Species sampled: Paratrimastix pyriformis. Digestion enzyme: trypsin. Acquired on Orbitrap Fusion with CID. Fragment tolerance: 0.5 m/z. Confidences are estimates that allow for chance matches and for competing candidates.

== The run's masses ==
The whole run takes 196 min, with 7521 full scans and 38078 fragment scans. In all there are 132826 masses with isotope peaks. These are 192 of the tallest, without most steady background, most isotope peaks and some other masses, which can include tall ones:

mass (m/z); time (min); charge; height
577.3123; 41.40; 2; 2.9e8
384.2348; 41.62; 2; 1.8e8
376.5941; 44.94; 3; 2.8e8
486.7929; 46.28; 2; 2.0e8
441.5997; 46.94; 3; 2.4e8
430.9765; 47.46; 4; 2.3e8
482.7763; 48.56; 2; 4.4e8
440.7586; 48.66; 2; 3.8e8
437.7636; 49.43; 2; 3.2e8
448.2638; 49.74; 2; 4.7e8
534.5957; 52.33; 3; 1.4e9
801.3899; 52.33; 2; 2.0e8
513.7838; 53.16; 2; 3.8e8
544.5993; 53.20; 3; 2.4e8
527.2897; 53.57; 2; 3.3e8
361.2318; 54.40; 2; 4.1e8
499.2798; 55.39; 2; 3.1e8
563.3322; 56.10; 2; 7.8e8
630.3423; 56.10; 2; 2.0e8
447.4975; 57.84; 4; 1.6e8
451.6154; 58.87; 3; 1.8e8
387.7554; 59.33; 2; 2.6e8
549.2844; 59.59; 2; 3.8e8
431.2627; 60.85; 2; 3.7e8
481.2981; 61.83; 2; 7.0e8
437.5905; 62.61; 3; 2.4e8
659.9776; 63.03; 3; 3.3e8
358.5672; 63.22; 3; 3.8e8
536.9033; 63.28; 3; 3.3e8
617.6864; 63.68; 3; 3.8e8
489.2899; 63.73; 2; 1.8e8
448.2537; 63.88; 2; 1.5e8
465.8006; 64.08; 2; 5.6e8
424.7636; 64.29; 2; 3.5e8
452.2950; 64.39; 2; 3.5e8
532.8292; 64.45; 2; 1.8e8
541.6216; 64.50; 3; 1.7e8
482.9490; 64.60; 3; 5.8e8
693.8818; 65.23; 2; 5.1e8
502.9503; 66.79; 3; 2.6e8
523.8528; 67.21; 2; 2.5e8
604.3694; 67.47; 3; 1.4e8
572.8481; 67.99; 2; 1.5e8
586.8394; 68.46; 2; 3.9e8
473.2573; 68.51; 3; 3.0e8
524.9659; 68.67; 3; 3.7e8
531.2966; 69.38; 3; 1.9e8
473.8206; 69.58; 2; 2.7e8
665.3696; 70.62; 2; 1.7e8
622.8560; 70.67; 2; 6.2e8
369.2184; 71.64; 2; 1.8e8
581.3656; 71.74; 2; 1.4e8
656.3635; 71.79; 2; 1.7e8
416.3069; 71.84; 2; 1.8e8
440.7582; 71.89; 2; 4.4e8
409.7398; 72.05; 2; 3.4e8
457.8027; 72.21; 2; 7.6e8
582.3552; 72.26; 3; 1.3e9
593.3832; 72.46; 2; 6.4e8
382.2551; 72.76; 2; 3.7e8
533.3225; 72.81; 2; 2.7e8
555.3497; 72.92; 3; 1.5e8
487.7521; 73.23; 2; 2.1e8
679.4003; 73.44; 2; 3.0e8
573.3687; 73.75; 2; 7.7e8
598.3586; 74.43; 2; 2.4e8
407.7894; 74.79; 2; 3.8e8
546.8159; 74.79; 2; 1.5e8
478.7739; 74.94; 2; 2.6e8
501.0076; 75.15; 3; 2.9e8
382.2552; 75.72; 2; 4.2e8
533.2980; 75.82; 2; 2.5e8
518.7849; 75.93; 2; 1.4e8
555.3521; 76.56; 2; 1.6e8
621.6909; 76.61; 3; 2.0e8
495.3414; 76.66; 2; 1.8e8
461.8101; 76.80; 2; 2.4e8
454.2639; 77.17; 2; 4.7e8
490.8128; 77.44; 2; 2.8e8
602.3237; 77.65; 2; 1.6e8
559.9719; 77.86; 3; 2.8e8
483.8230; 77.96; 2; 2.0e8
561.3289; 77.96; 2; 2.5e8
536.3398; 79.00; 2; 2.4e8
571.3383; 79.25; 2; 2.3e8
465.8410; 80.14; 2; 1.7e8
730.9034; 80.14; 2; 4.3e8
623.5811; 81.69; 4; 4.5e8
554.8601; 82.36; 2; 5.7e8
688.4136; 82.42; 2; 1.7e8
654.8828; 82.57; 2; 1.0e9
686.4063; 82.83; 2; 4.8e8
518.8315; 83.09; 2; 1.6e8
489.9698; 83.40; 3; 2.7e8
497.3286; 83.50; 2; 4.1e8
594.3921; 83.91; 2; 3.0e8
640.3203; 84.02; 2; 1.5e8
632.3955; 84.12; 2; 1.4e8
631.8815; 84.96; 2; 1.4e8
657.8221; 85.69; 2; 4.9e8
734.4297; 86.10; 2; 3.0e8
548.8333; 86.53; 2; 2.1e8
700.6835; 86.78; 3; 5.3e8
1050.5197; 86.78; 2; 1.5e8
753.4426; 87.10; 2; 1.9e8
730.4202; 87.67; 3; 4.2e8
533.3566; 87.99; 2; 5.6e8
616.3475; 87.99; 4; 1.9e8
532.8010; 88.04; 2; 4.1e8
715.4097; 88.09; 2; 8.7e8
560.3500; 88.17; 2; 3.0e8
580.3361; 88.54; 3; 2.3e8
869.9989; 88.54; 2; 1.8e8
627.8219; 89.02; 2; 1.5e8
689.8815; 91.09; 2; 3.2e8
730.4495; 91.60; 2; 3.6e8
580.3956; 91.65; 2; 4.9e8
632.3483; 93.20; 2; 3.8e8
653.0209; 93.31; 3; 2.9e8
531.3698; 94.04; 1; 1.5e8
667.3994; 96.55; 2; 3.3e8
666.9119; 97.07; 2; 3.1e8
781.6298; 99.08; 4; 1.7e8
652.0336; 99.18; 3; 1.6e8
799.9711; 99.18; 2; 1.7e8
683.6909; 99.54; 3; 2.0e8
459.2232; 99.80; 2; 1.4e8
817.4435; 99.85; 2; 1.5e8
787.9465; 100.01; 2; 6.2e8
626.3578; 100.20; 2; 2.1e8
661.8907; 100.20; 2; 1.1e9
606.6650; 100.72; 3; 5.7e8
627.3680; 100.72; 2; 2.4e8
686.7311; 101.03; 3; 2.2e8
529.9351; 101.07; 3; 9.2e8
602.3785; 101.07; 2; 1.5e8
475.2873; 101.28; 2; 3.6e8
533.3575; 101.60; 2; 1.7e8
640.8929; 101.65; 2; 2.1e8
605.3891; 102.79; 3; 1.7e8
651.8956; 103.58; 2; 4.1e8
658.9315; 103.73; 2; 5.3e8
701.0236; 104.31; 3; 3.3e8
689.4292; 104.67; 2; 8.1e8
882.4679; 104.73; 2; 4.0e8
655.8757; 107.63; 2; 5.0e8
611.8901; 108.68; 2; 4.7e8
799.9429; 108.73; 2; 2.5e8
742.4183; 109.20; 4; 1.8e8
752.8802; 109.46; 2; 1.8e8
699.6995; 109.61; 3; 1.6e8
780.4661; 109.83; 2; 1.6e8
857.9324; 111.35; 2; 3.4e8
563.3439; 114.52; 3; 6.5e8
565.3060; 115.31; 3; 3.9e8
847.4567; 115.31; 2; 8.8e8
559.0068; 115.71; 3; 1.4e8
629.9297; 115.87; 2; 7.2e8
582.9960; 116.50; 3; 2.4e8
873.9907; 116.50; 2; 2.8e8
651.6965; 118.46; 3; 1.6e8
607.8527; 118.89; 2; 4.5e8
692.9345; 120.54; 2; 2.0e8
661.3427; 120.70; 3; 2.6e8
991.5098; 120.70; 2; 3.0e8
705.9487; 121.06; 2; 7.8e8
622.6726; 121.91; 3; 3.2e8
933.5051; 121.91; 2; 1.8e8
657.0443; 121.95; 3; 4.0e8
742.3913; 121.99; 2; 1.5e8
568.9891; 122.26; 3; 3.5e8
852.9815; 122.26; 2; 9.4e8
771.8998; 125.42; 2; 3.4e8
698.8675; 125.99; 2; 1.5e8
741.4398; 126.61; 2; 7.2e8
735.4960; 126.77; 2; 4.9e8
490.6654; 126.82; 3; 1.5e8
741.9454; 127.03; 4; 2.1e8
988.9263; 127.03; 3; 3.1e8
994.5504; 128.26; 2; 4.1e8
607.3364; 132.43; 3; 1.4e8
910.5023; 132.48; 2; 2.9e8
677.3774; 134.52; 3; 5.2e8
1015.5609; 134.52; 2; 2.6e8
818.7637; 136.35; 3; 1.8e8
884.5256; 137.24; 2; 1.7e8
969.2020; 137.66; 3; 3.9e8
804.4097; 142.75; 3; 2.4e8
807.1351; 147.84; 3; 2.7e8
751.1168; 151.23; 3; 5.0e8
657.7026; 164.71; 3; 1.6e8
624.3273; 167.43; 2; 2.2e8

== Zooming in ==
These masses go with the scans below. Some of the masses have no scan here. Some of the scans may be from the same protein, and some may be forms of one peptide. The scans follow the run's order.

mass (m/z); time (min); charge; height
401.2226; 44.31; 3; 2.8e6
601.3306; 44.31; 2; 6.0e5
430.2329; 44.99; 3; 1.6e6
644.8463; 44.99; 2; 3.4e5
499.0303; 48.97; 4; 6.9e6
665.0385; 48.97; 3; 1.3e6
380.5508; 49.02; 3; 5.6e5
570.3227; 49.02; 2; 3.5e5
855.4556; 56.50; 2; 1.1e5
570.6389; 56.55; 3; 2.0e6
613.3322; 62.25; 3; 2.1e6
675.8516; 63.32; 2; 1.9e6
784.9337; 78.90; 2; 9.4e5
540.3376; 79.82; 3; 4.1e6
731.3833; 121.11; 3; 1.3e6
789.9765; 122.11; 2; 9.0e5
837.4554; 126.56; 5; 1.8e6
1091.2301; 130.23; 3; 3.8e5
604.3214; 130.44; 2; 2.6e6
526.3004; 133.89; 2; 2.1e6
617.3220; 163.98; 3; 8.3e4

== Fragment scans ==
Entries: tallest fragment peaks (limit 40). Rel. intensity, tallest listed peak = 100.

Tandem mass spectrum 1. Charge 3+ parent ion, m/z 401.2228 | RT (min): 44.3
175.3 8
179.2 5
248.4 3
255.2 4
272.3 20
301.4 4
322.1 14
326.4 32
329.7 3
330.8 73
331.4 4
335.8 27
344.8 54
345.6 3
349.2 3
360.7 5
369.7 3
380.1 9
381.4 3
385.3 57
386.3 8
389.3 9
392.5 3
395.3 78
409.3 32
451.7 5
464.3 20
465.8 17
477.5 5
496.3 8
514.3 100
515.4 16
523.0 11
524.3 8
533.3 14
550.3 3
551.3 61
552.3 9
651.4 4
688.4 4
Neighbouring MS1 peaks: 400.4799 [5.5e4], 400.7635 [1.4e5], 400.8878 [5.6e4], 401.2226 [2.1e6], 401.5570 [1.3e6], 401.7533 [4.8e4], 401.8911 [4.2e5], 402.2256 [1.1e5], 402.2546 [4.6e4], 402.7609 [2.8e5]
Leading candidate: (tmt)-AYSHELPR (99%)
Ion assignments:
- 175.3: y1
- 272.3: y2
- 385.3: y3
- 651.4: y5
- 326.4: y5(2+)
- 369.7: y6(2+)
- 301.4: b1
- 464.3: b2
- 551.3: b3
- 688.4: b4
- 344.8: b4(2+)
- 409.3: b5(2+)
- 465.8: b6(2+)
- 255.2: y2-NH3
- 496.3: y4-H2O
- 533.3: b3-H2O
- 335.8: b4-H2O(2+)
- 514.3: y4 or b7(2+)
- 395.3: parent-H2O(3+)
- 386.3: y3 iso1
- 552.3: b3 iso1

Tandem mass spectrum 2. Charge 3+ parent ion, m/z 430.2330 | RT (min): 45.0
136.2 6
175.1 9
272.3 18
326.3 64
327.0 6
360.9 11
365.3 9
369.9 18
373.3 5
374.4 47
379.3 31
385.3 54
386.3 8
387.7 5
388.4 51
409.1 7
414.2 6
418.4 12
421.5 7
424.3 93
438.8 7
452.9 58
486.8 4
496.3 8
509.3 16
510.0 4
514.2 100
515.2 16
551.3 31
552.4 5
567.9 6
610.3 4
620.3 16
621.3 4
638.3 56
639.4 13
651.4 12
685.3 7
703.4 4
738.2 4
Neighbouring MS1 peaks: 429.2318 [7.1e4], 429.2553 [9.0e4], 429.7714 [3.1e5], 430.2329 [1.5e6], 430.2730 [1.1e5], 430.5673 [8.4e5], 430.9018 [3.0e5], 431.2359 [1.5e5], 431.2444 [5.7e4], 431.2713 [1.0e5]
Against scan 1, the neutral mass is about 87.03 Da heavier. The peaks in common include that scan's y1, y2, y3, y5, y5(2+) and y6(2+). Shifted by that mass, divided by the ion's charge: scan 1's b2 to 551.3 (b3 here), b3 to 638.3 (b4 here), b5(2+) to 452.9 (b6(2+) here), b6(2+) to 509.3 (b7(2+) here).
Leading candidate: (tmt)-SAYSHELPR (99%)
Ion assignments:
- 175.1: y1
- 272.3: y2
- 385.3: y3
- 514.2: y4
- 651.4: y5
- 326.3: y5(2+)
- 738.2: y6
- 369.9: y6(2+)
- 486.8: y8(2+)
- 551.3: b3
- 638.3: b4
- 452.9: b6(2+)
- 509.3: b7(2+)
- 496.3: y4-H2O
- 360.9: y6-H2O(2+)
- 620.3: b4-H2O
- 379.3: b5-H2O(2+)
- 388.4: b5(2+) or b2
- 424.3: parent-H2O(3+)
- 136.2: imm. Y
- 386.3: y3 iso1
- 515.2: y4 iso1
- 552.4: b3 iso1
- 621.3: b4-H2O iso1
- 639.4: b4 iso1

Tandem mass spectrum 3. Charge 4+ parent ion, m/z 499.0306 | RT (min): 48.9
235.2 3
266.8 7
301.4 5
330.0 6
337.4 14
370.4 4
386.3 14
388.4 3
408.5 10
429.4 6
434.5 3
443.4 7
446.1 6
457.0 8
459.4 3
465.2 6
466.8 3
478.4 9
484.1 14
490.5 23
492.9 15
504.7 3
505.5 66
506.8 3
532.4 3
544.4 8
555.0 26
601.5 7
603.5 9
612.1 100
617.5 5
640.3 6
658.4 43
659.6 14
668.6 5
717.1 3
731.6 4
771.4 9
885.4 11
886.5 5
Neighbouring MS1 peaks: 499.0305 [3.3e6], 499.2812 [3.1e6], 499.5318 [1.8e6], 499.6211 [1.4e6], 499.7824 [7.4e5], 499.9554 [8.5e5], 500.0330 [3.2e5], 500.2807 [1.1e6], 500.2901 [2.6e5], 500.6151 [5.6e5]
Leading candidate: (tmt)-GAADGGLNVPHNEK(tmt)R (99%)
Ion assignments:
- 532.4: y2
- 266.8: y2(2+)
- 388.4: y4(2+)
- 457.0: y5(2+)
- 505.5: y6(2+)
- 555.0: y7(2+)
- 612.1: y8(2+)
- 408.5: y8(3+)
- 668.6: y9(2+)
- 429.4: b3
- 544.4: b4
- 658.4: b6
- 771.4: b7
- 386.3: b7(2+)
- 885.4: b8
- 443.4: b8(2+)
- 492.9: b9(2+)
- 731.6: b13(2+)
- 659.6: y9-H2O(2+)
- 640.3: b6-H2O
- 484.1: y11(3+) or b9-H2O(2+)
- 886.5: b8 iso1

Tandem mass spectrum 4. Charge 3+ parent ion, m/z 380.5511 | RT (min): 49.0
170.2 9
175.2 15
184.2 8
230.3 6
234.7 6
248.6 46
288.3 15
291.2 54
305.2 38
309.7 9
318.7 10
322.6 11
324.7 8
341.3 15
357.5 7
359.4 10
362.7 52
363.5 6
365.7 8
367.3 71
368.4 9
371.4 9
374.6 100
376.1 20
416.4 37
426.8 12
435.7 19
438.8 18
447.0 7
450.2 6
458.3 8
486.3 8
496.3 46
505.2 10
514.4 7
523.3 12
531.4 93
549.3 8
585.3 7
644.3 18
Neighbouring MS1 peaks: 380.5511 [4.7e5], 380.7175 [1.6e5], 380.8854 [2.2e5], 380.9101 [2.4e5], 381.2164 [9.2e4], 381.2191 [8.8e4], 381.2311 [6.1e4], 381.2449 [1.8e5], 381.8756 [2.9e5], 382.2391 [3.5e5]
Leading candidate: (tmt)-HELDQLR (99%)
Ion assignments:
- 175.2: y1
- 288.3: y2
- 416.4: y3
- 531.4: y4
- 644.3: y5
- 322.6: y5(2+)
- 367.3: b1
- 184.2: b1(2+)
- 496.3: b2
- 248.6: b2(2+)
- 305.2: b3(2+)
- 362.7: b4(2+)
- 426.8: b5(2+)
- 514.4: y4-NH3
- 374.6: parent-H2O(3+)
- 368.4: b1 iso1

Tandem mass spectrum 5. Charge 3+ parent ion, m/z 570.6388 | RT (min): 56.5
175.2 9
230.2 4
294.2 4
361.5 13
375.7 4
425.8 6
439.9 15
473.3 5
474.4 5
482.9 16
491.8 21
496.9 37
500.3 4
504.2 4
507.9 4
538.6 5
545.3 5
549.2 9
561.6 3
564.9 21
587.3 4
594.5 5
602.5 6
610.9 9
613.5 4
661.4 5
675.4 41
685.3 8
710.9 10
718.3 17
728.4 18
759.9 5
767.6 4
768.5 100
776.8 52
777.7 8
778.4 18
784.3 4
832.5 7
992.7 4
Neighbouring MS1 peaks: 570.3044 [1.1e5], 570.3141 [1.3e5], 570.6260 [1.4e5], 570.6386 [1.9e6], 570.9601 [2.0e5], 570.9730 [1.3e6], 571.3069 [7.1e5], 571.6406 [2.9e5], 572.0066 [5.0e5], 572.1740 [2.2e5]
Leading candidate: (tmt)-K(tmt)YQNPMEADR (99%)
Ion assignments:
- 175.2: y1
- 361.5: y3
- 718.3: y6
- 832.5: y7
- 294.2: b1(2+)
- 439.9: b3(2+)
- 992.7: b4
- 496.9: b4(2+)
- 545.3: b5(2+)
- 610.9: b6(2+)
- 675.4: b7(2+)
- 710.9: b8(2+)
- 768.5: b9(2+)
- 473.3: y4-NH3
- 564.9: parent-H2O(3+)

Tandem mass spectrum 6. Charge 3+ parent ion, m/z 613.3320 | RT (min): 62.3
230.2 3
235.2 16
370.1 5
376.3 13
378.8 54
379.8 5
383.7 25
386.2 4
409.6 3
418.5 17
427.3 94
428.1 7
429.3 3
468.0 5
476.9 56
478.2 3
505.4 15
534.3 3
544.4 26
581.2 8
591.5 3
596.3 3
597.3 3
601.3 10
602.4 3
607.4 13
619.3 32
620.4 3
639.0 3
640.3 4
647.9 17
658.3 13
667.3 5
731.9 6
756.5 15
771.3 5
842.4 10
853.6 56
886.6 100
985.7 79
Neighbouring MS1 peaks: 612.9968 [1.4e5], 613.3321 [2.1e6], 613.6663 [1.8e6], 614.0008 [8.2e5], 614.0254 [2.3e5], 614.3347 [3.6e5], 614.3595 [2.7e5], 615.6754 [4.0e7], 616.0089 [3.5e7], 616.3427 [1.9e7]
Compared with scan 3, this peptide measures about 155.12 Da lighter. Recurring here: scan 3's b4, b6, b7 and b7(2+). Shifted by that mass, divided by the ion's charge: scan 3's y8(2+) to 534.3 (y7(2+) here).
Leading candidate: (tmt)-GAADGGLN(deam)VPHNEK(tmt) (99%)
Ion assignments:
- 376.3: y1
- 505.4: y2
- 756.5: y4
- 378.8: y4(2+)
- 853.6: y5
- 427.3: y5(2+)
- 476.9: y6(2+)
- 534.3: y7(2+)
- 647.9: y10(2+)
- 544.4: b4
- 601.3: b5
- 658.3: b6
- 771.3: b7
- 386.2: b7(2+)
- 886.6: b8
- 985.7: b9
- 667.3: b12(2+)
- 639.0: y10-H2O(2+)
- 640.3: b6-H2O
- 619.3: y3 or y9(2+)
- 607.4: parent-H2O(3+)

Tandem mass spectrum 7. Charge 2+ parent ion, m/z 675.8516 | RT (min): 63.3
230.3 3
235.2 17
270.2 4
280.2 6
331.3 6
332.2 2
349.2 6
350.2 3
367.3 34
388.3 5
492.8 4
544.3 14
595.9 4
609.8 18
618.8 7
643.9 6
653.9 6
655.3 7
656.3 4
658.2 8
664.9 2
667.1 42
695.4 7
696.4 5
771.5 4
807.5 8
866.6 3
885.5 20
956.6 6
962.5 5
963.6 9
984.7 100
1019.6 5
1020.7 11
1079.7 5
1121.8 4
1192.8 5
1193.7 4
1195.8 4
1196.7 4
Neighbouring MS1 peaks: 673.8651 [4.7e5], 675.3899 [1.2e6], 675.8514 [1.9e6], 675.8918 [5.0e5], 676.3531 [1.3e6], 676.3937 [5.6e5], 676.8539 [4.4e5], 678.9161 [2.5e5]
Compared with scan 3, this peptide measures about 642.40 Da lighter. Shared peaks include that scan's b4, b7 and b8.
Leading candidate: (tmt)-GAADGGLNVPHN (99%)
Ion assignments:
- 270.2: y2
- 367.3: y3
- 807.5: y8
- 544.3: b4
- 771.5: b7
- 885.5: b8
- 984.7: b9
- 609.8: b11(2+)
- 349.2: y3-H2O
- 956.6: a9
- 667.1: parent-H2O(2+)

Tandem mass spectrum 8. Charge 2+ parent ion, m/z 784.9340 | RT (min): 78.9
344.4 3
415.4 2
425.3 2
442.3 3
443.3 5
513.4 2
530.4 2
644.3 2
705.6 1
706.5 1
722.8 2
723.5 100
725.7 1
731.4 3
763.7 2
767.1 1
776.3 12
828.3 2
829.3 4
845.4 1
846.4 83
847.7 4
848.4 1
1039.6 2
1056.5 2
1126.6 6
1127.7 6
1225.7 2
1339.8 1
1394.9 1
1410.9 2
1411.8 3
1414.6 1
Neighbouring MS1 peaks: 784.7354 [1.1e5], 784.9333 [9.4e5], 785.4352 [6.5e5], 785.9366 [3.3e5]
Leading candidate: (tmt)-NVSNSDPLAPVAR (99%)
Ion assignments:
- 442.3: y4
- 723.5: y7
- 1126.6: y11
- 344.4: b1
- 443.3: b2
- 530.4: b3
- 644.3: b4
- 731.4: b5
- 846.4: b6
- 1056.5: b8
- 1127.7: b9
- 1394.9: b12
- 829.3: b6-NH3
- 415.4: a2
- 776.3: parent-H2O(2+)

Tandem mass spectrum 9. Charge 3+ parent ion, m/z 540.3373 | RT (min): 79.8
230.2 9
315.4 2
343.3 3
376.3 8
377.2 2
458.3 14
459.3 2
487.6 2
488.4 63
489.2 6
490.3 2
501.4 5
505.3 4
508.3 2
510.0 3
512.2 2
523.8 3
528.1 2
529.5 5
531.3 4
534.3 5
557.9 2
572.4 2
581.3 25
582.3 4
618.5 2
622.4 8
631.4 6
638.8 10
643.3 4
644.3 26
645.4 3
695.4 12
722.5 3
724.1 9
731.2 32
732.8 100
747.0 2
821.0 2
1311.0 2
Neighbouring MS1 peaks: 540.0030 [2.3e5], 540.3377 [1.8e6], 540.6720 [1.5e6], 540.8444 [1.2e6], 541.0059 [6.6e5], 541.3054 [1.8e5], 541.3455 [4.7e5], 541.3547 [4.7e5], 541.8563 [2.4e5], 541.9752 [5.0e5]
Leading candidate: (tmt)-IDADK(tmt)LEK(tmt) (99%)
Ion assignments:
- 376.3: y1
- 505.3: y2
- 618.5: y3
- 488.4: y4(2+)
- 581.3: y6(2+)
- 638.8: y7(2+)
- 343.3: b1
- 458.3: b2
- 529.5: b3
- 644.3: b4
- 622.4: b7(2+)
- 534.3: parent-H2O(3+)
- 377.2: y1 iso1
- 459.3: b2 iso1
- 645.4: b4 iso1

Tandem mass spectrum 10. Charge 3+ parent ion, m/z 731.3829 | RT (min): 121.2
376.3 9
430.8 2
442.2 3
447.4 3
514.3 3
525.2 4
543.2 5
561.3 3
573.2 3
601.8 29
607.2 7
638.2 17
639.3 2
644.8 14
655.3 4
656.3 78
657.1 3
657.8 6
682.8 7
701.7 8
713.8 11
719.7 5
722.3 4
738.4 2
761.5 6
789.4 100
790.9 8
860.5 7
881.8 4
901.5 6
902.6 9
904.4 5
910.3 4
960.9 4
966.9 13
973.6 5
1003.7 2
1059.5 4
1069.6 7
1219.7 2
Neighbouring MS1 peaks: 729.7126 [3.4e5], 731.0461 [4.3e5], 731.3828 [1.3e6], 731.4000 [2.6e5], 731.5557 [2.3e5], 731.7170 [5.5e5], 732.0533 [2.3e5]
Against scan 2, this peptide measures about 903.45 Da heavier. Recurring here: scan 2's y4 and y6. Shifted by that mass, divided by the ion's charge: scan 2's b7(2+) to 960.9 (b15(2+) here).
Leading candidate: (tmt)-IVGDFVLC(cam)SAYSHELPR (99%)
Ion assignments:
- 514.3: y4
- 738.4: y6
- 901.5: y7
- 1059.5: y9
- 1219.7: y10
- 789.4: y13(2+)
- 442.2: b2
- 761.5: b5
- 860.5: b6
- 973.6: b7
- 960.9: b15(2+)

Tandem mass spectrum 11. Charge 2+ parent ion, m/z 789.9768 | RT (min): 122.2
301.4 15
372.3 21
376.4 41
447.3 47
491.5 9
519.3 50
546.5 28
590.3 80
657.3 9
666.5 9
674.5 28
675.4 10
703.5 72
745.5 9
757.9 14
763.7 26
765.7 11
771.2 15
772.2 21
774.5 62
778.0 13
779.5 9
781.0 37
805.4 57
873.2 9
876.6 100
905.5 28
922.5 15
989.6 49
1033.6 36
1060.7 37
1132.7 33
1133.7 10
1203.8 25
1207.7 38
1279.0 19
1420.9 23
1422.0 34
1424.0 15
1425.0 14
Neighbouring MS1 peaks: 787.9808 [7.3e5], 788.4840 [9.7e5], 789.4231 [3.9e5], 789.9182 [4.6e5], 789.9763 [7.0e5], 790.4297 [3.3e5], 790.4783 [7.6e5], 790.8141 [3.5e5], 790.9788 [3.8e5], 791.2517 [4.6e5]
Leading candidate: (tmt)-AAFAIAMQVAK(tmt) (99%)
Ion assignments:
- 376.4: y1
- 447.3: y2
- 546.5: y3
- 674.5: y4
- 805.4: y5
- 876.6: y6
- 989.6: y7
- 1060.7: y8
- 1207.7: y9
- 301.4: b1
- 372.3: b2
- 519.3: b3
- 590.3: b4
- 703.5: b5
- 774.5: b6
- 905.5: b7
- 1033.6: b8
- 1132.7: b9
- 1203.8: b10
- 491.5: a3
- 781.0: parent-H2O(2+)
- 675.4: y4 iso1
- 1133.7: b9 iso1

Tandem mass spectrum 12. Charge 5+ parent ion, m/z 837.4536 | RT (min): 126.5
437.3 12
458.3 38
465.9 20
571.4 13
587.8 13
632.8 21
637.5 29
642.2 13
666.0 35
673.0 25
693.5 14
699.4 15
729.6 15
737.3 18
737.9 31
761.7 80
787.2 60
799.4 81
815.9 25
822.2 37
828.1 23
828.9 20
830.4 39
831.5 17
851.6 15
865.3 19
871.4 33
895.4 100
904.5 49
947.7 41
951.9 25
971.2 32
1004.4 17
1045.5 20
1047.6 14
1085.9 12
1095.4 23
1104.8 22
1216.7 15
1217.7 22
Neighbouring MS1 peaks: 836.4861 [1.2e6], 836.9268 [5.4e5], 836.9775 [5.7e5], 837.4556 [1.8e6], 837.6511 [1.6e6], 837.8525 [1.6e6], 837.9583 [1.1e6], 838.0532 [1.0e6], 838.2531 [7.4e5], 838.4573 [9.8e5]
Leading candidate: (tmt)-NLHLDDK(tmt)YPGVANVTGEISEVEAVEDGPRPFK(tmt) (99%)
Ion assignments:
- 437.3: y5(2+)
- 465.9: y6(2+)
- 1045.5: y7
- 587.8: y8(2+)
- 637.5: y9(2+)
- 673.0: y10(2+)
- 787.2: y12(2+)
- 851.6: y13(2+)
- 1095.4: y18(2+)
- 729.6: b8(2+)
- 761.7: b17(3+)
- 799.4: b18(3+)
- 904.5: b21(3+)
- 971.2: b23(3+)

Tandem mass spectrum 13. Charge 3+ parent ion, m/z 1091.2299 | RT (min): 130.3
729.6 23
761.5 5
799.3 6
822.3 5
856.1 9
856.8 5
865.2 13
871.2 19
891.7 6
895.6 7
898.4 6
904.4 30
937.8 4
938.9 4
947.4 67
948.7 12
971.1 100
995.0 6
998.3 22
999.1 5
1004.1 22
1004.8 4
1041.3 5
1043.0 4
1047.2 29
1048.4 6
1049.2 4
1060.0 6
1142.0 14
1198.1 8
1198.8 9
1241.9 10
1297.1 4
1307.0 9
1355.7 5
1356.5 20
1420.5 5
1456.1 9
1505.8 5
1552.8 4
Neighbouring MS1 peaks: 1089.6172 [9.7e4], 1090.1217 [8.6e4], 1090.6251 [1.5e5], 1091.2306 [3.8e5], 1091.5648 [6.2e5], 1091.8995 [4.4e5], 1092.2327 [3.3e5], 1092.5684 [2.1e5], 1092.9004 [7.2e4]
Compared with scan 12, this peptide measures about 911.56 Da lighter. Shared peaks include that scan's b8(2+), b21(3+) and b23(3+).
Leading candidate: (tmt)-NLHLDDK(tmt)YPGVANVTGEISEVEAVED (99%)
Ion assignments:
- 729.6: b8(2+)
- 856.1: b11(2+)
- 891.7: b12(2+)
- 948.7: b13(2+)
- 998.3: b14(2+)
- 1142.0: b17(2+)
- 1198.1: b18(2+)
- 1241.9: b19(2+)
- 871.2: b20(3+)
- 1355.7: b21(2+)
- 904.4: b21(3+)
- 1420.5: b22(2+)
- 947.4: b22(3+)
- 971.1: b23(3+)
- 1004.1: b24(3+)
- 1047.2: b25(3+)

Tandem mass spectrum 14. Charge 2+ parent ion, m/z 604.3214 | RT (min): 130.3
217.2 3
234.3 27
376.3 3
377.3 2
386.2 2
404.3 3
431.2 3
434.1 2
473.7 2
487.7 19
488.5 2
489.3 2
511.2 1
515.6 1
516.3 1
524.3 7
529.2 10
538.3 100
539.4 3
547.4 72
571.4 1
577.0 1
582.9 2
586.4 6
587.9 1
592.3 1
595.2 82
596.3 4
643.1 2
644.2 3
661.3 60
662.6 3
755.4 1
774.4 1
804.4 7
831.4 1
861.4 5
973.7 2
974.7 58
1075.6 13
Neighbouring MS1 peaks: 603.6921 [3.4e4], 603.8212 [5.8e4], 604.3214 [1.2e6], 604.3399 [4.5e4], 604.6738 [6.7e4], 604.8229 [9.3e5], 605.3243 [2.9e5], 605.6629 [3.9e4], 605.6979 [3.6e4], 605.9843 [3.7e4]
Leading candidate: (tmt)-FGLPC(cam)GLTN (99%)
Ion assignments:
- 234.3: y2
- 404.3: y4
- 661.3: y6
- 547.4: b3
- 804.4: b5
- 861.4: b6
- 974.7: b7
- 1075.6: b8
- 217.2: y2-NH3
- 644.2: y6-NH3
- 529.2: b3-H2O
- 595.2: parent-H2O(2+)

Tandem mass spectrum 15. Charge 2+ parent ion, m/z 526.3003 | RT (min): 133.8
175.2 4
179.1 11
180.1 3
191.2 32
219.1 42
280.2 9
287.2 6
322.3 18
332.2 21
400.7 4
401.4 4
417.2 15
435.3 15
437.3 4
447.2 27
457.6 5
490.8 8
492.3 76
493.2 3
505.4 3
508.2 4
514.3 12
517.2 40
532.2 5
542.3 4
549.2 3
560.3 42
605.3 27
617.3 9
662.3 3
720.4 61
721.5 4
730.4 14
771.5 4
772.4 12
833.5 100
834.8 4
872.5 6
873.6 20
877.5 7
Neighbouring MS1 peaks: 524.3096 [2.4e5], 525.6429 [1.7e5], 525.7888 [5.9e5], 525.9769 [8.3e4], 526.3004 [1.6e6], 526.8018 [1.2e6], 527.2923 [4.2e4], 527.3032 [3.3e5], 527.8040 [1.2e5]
Leading candidate: AFLDIGLFR (99%)
Ion assignments:
- 175.2: y1
- 322.3: y2
- 435.3: y3
- 492.3: y4
- 605.3: y5
- 720.4: y6
- 833.5: y7
- 490.8: y8(2+)
- 219.1: b2
- 332.2: b3
- 447.2: b4
- 560.3: b5
- 617.3: b6
- 730.4: b7
- 877.5: b8
- 542.3: b5-H2O
- 191.2: a2
- 417.2: y3-H2O or y7(2+)
- 517.2: parent-H2O(2+)
- 493.2: y4 iso1
- 721.5: y6 iso1

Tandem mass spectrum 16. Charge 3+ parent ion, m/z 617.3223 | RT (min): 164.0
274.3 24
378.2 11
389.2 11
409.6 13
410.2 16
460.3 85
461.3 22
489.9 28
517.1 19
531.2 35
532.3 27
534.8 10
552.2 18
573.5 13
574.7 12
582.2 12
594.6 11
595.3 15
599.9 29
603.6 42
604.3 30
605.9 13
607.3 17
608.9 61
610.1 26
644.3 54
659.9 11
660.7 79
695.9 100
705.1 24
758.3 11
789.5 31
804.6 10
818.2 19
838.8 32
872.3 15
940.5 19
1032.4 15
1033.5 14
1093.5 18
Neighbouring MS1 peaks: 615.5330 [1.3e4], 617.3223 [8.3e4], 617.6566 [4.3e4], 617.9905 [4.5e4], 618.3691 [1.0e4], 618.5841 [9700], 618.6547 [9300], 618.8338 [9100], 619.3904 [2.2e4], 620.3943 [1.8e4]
Leading candidate: (tmt)-AGSEMIC(cam)DLIAWVR (99%)
Ion assignments:
- 274.3: y2
- 460.3: y3
- 531.2: y4
- 644.3: y5
- 872.3: y7
- 1032.4: y8
- 517.1: y8(2+)
- 573.5: y9(2+)
- 705.1: b5
- 818.2: b6
- 489.9: b7(2+)
- 1093.5: b8
- 603.6: b9(2+)
- 660.7: b10(2+)
- 695.9: b11(2+)
- 838.8: b13(2+)
- 461.3: y3 iso1

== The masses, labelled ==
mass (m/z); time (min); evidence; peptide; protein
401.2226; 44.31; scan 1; (tmt)-AYSHELPR; 60S ribosomal protein L5 (A0ABQ8UHN3)
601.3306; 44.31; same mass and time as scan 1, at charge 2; (tmt)-AYSHELPR; 60S ribosomal protein L5 (A0ABQ8UHN3)
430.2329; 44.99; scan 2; (tmt)-SAYSHELPR; 60S ribosomal protein L5 (A0ABQ8UHN3)
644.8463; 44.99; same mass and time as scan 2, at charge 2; (tmt)-SAYSHELPR; 60S ribosomal protein L5 (A0ABQ8UHN3)
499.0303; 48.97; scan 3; (tmt)-GAADGGLNVPHNEK(tmt)R; 60S ribosomal protein L5 (A0ABQ8UHN3)
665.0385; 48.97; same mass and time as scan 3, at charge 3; (tmt)-GAADGGLNVPHNEK(tmt)R; 60S ribosomal protein L5 (A0ABQ8UHN3)
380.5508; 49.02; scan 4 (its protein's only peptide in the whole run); (tmt)-HELDQLR; Centriolar satellite-associated tubulin polyglutamylase complex regulator 1 (A0ABQ8UI17) (rests on one peptide)
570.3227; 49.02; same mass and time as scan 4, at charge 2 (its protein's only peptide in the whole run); (tmt)-HELDQLR; Centriolar satellite-associated tubulin polyglutamylase complex regulator 1 (A0ABQ8UI17) (rests on one peptide)
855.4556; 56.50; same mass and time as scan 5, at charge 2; (tmt)-K(tmt)YQNPMEADR; Snare protein YKT6 (A0ABQ8UMY1)
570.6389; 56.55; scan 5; (tmt)-K(tmt)YQNPMEADR; Snare protein YKT6 (A0ABQ8UMY1)
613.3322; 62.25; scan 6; (tmt)-GAADGGLN(deam)VPHNEK(tmt); 60S ribosomal protein L5 (A0ABQ8UHN3)
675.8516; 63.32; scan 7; (tmt)-GAADGGLNVPHN; 60S ribosomal protein L5 (A0ABQ8UHN3)
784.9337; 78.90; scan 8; (tmt)-NVSNSDPLAPVAR; Snare protein YKT6 (A0ABQ8UMY1)
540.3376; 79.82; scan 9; (tmt)-IDADK(tmt)LEK(tmt); 60S ribosomal protein L5 (A0ABQ8UHN3)
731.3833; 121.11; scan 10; (tmt)-IVGDFVLC(cam)SAYSHELPR; 60S ribosomal protein L5 (A0ABQ8UHN3)
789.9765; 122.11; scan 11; (tmt)-AAFAIAMQVAK(tmt); Snare protein YKT6 (A0ABQ8UMY1)
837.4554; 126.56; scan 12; (tmt)-NLHLDDK(tmt)YPGVANVTGEISEVEAVEDGPRPFK(tmt); 60S ribosomal protein L5 (A0ABQ8UHN3)
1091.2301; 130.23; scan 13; (tmt)-NLHLDDK(tmt)YPGVANVTGEISEVEAVED; 60S ribosomal protein L5 (A0ABQ8UHN3)
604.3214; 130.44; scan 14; (tmt)-FGLPC(cam)GLTN; 60S ribosomal protein L5 (A0ABQ8UHN3)
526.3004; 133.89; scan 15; AFLDIGLFR; 60S ribosomal protein L5 (A0ABQ8UHN3)
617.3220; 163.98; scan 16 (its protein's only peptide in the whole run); (tmt)-AGSEMIC(cam)DLIAWVR; RWD domain-containing protein (A0ABQ8UFN5) (rests on one peptide)

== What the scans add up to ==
- Scans 1, 2, 3, 6, 7, 9, 10, 12, 13, 14 and 15: 11 peptides of 60S ribosomal protein L5 (PAPYR_5505, A0ABQ8UHN3). These scans cover residues 229-254, 272-312, 325-339 and 395-402 of its 472 residues.
- Scans 5, 8 and 11: 3 peptides of Snare protein YKT6 (PAPYR_4661, A0ABQ8UMY1). These scans cover residues 4-16, 118-128 and 140-149 of its 209 residues.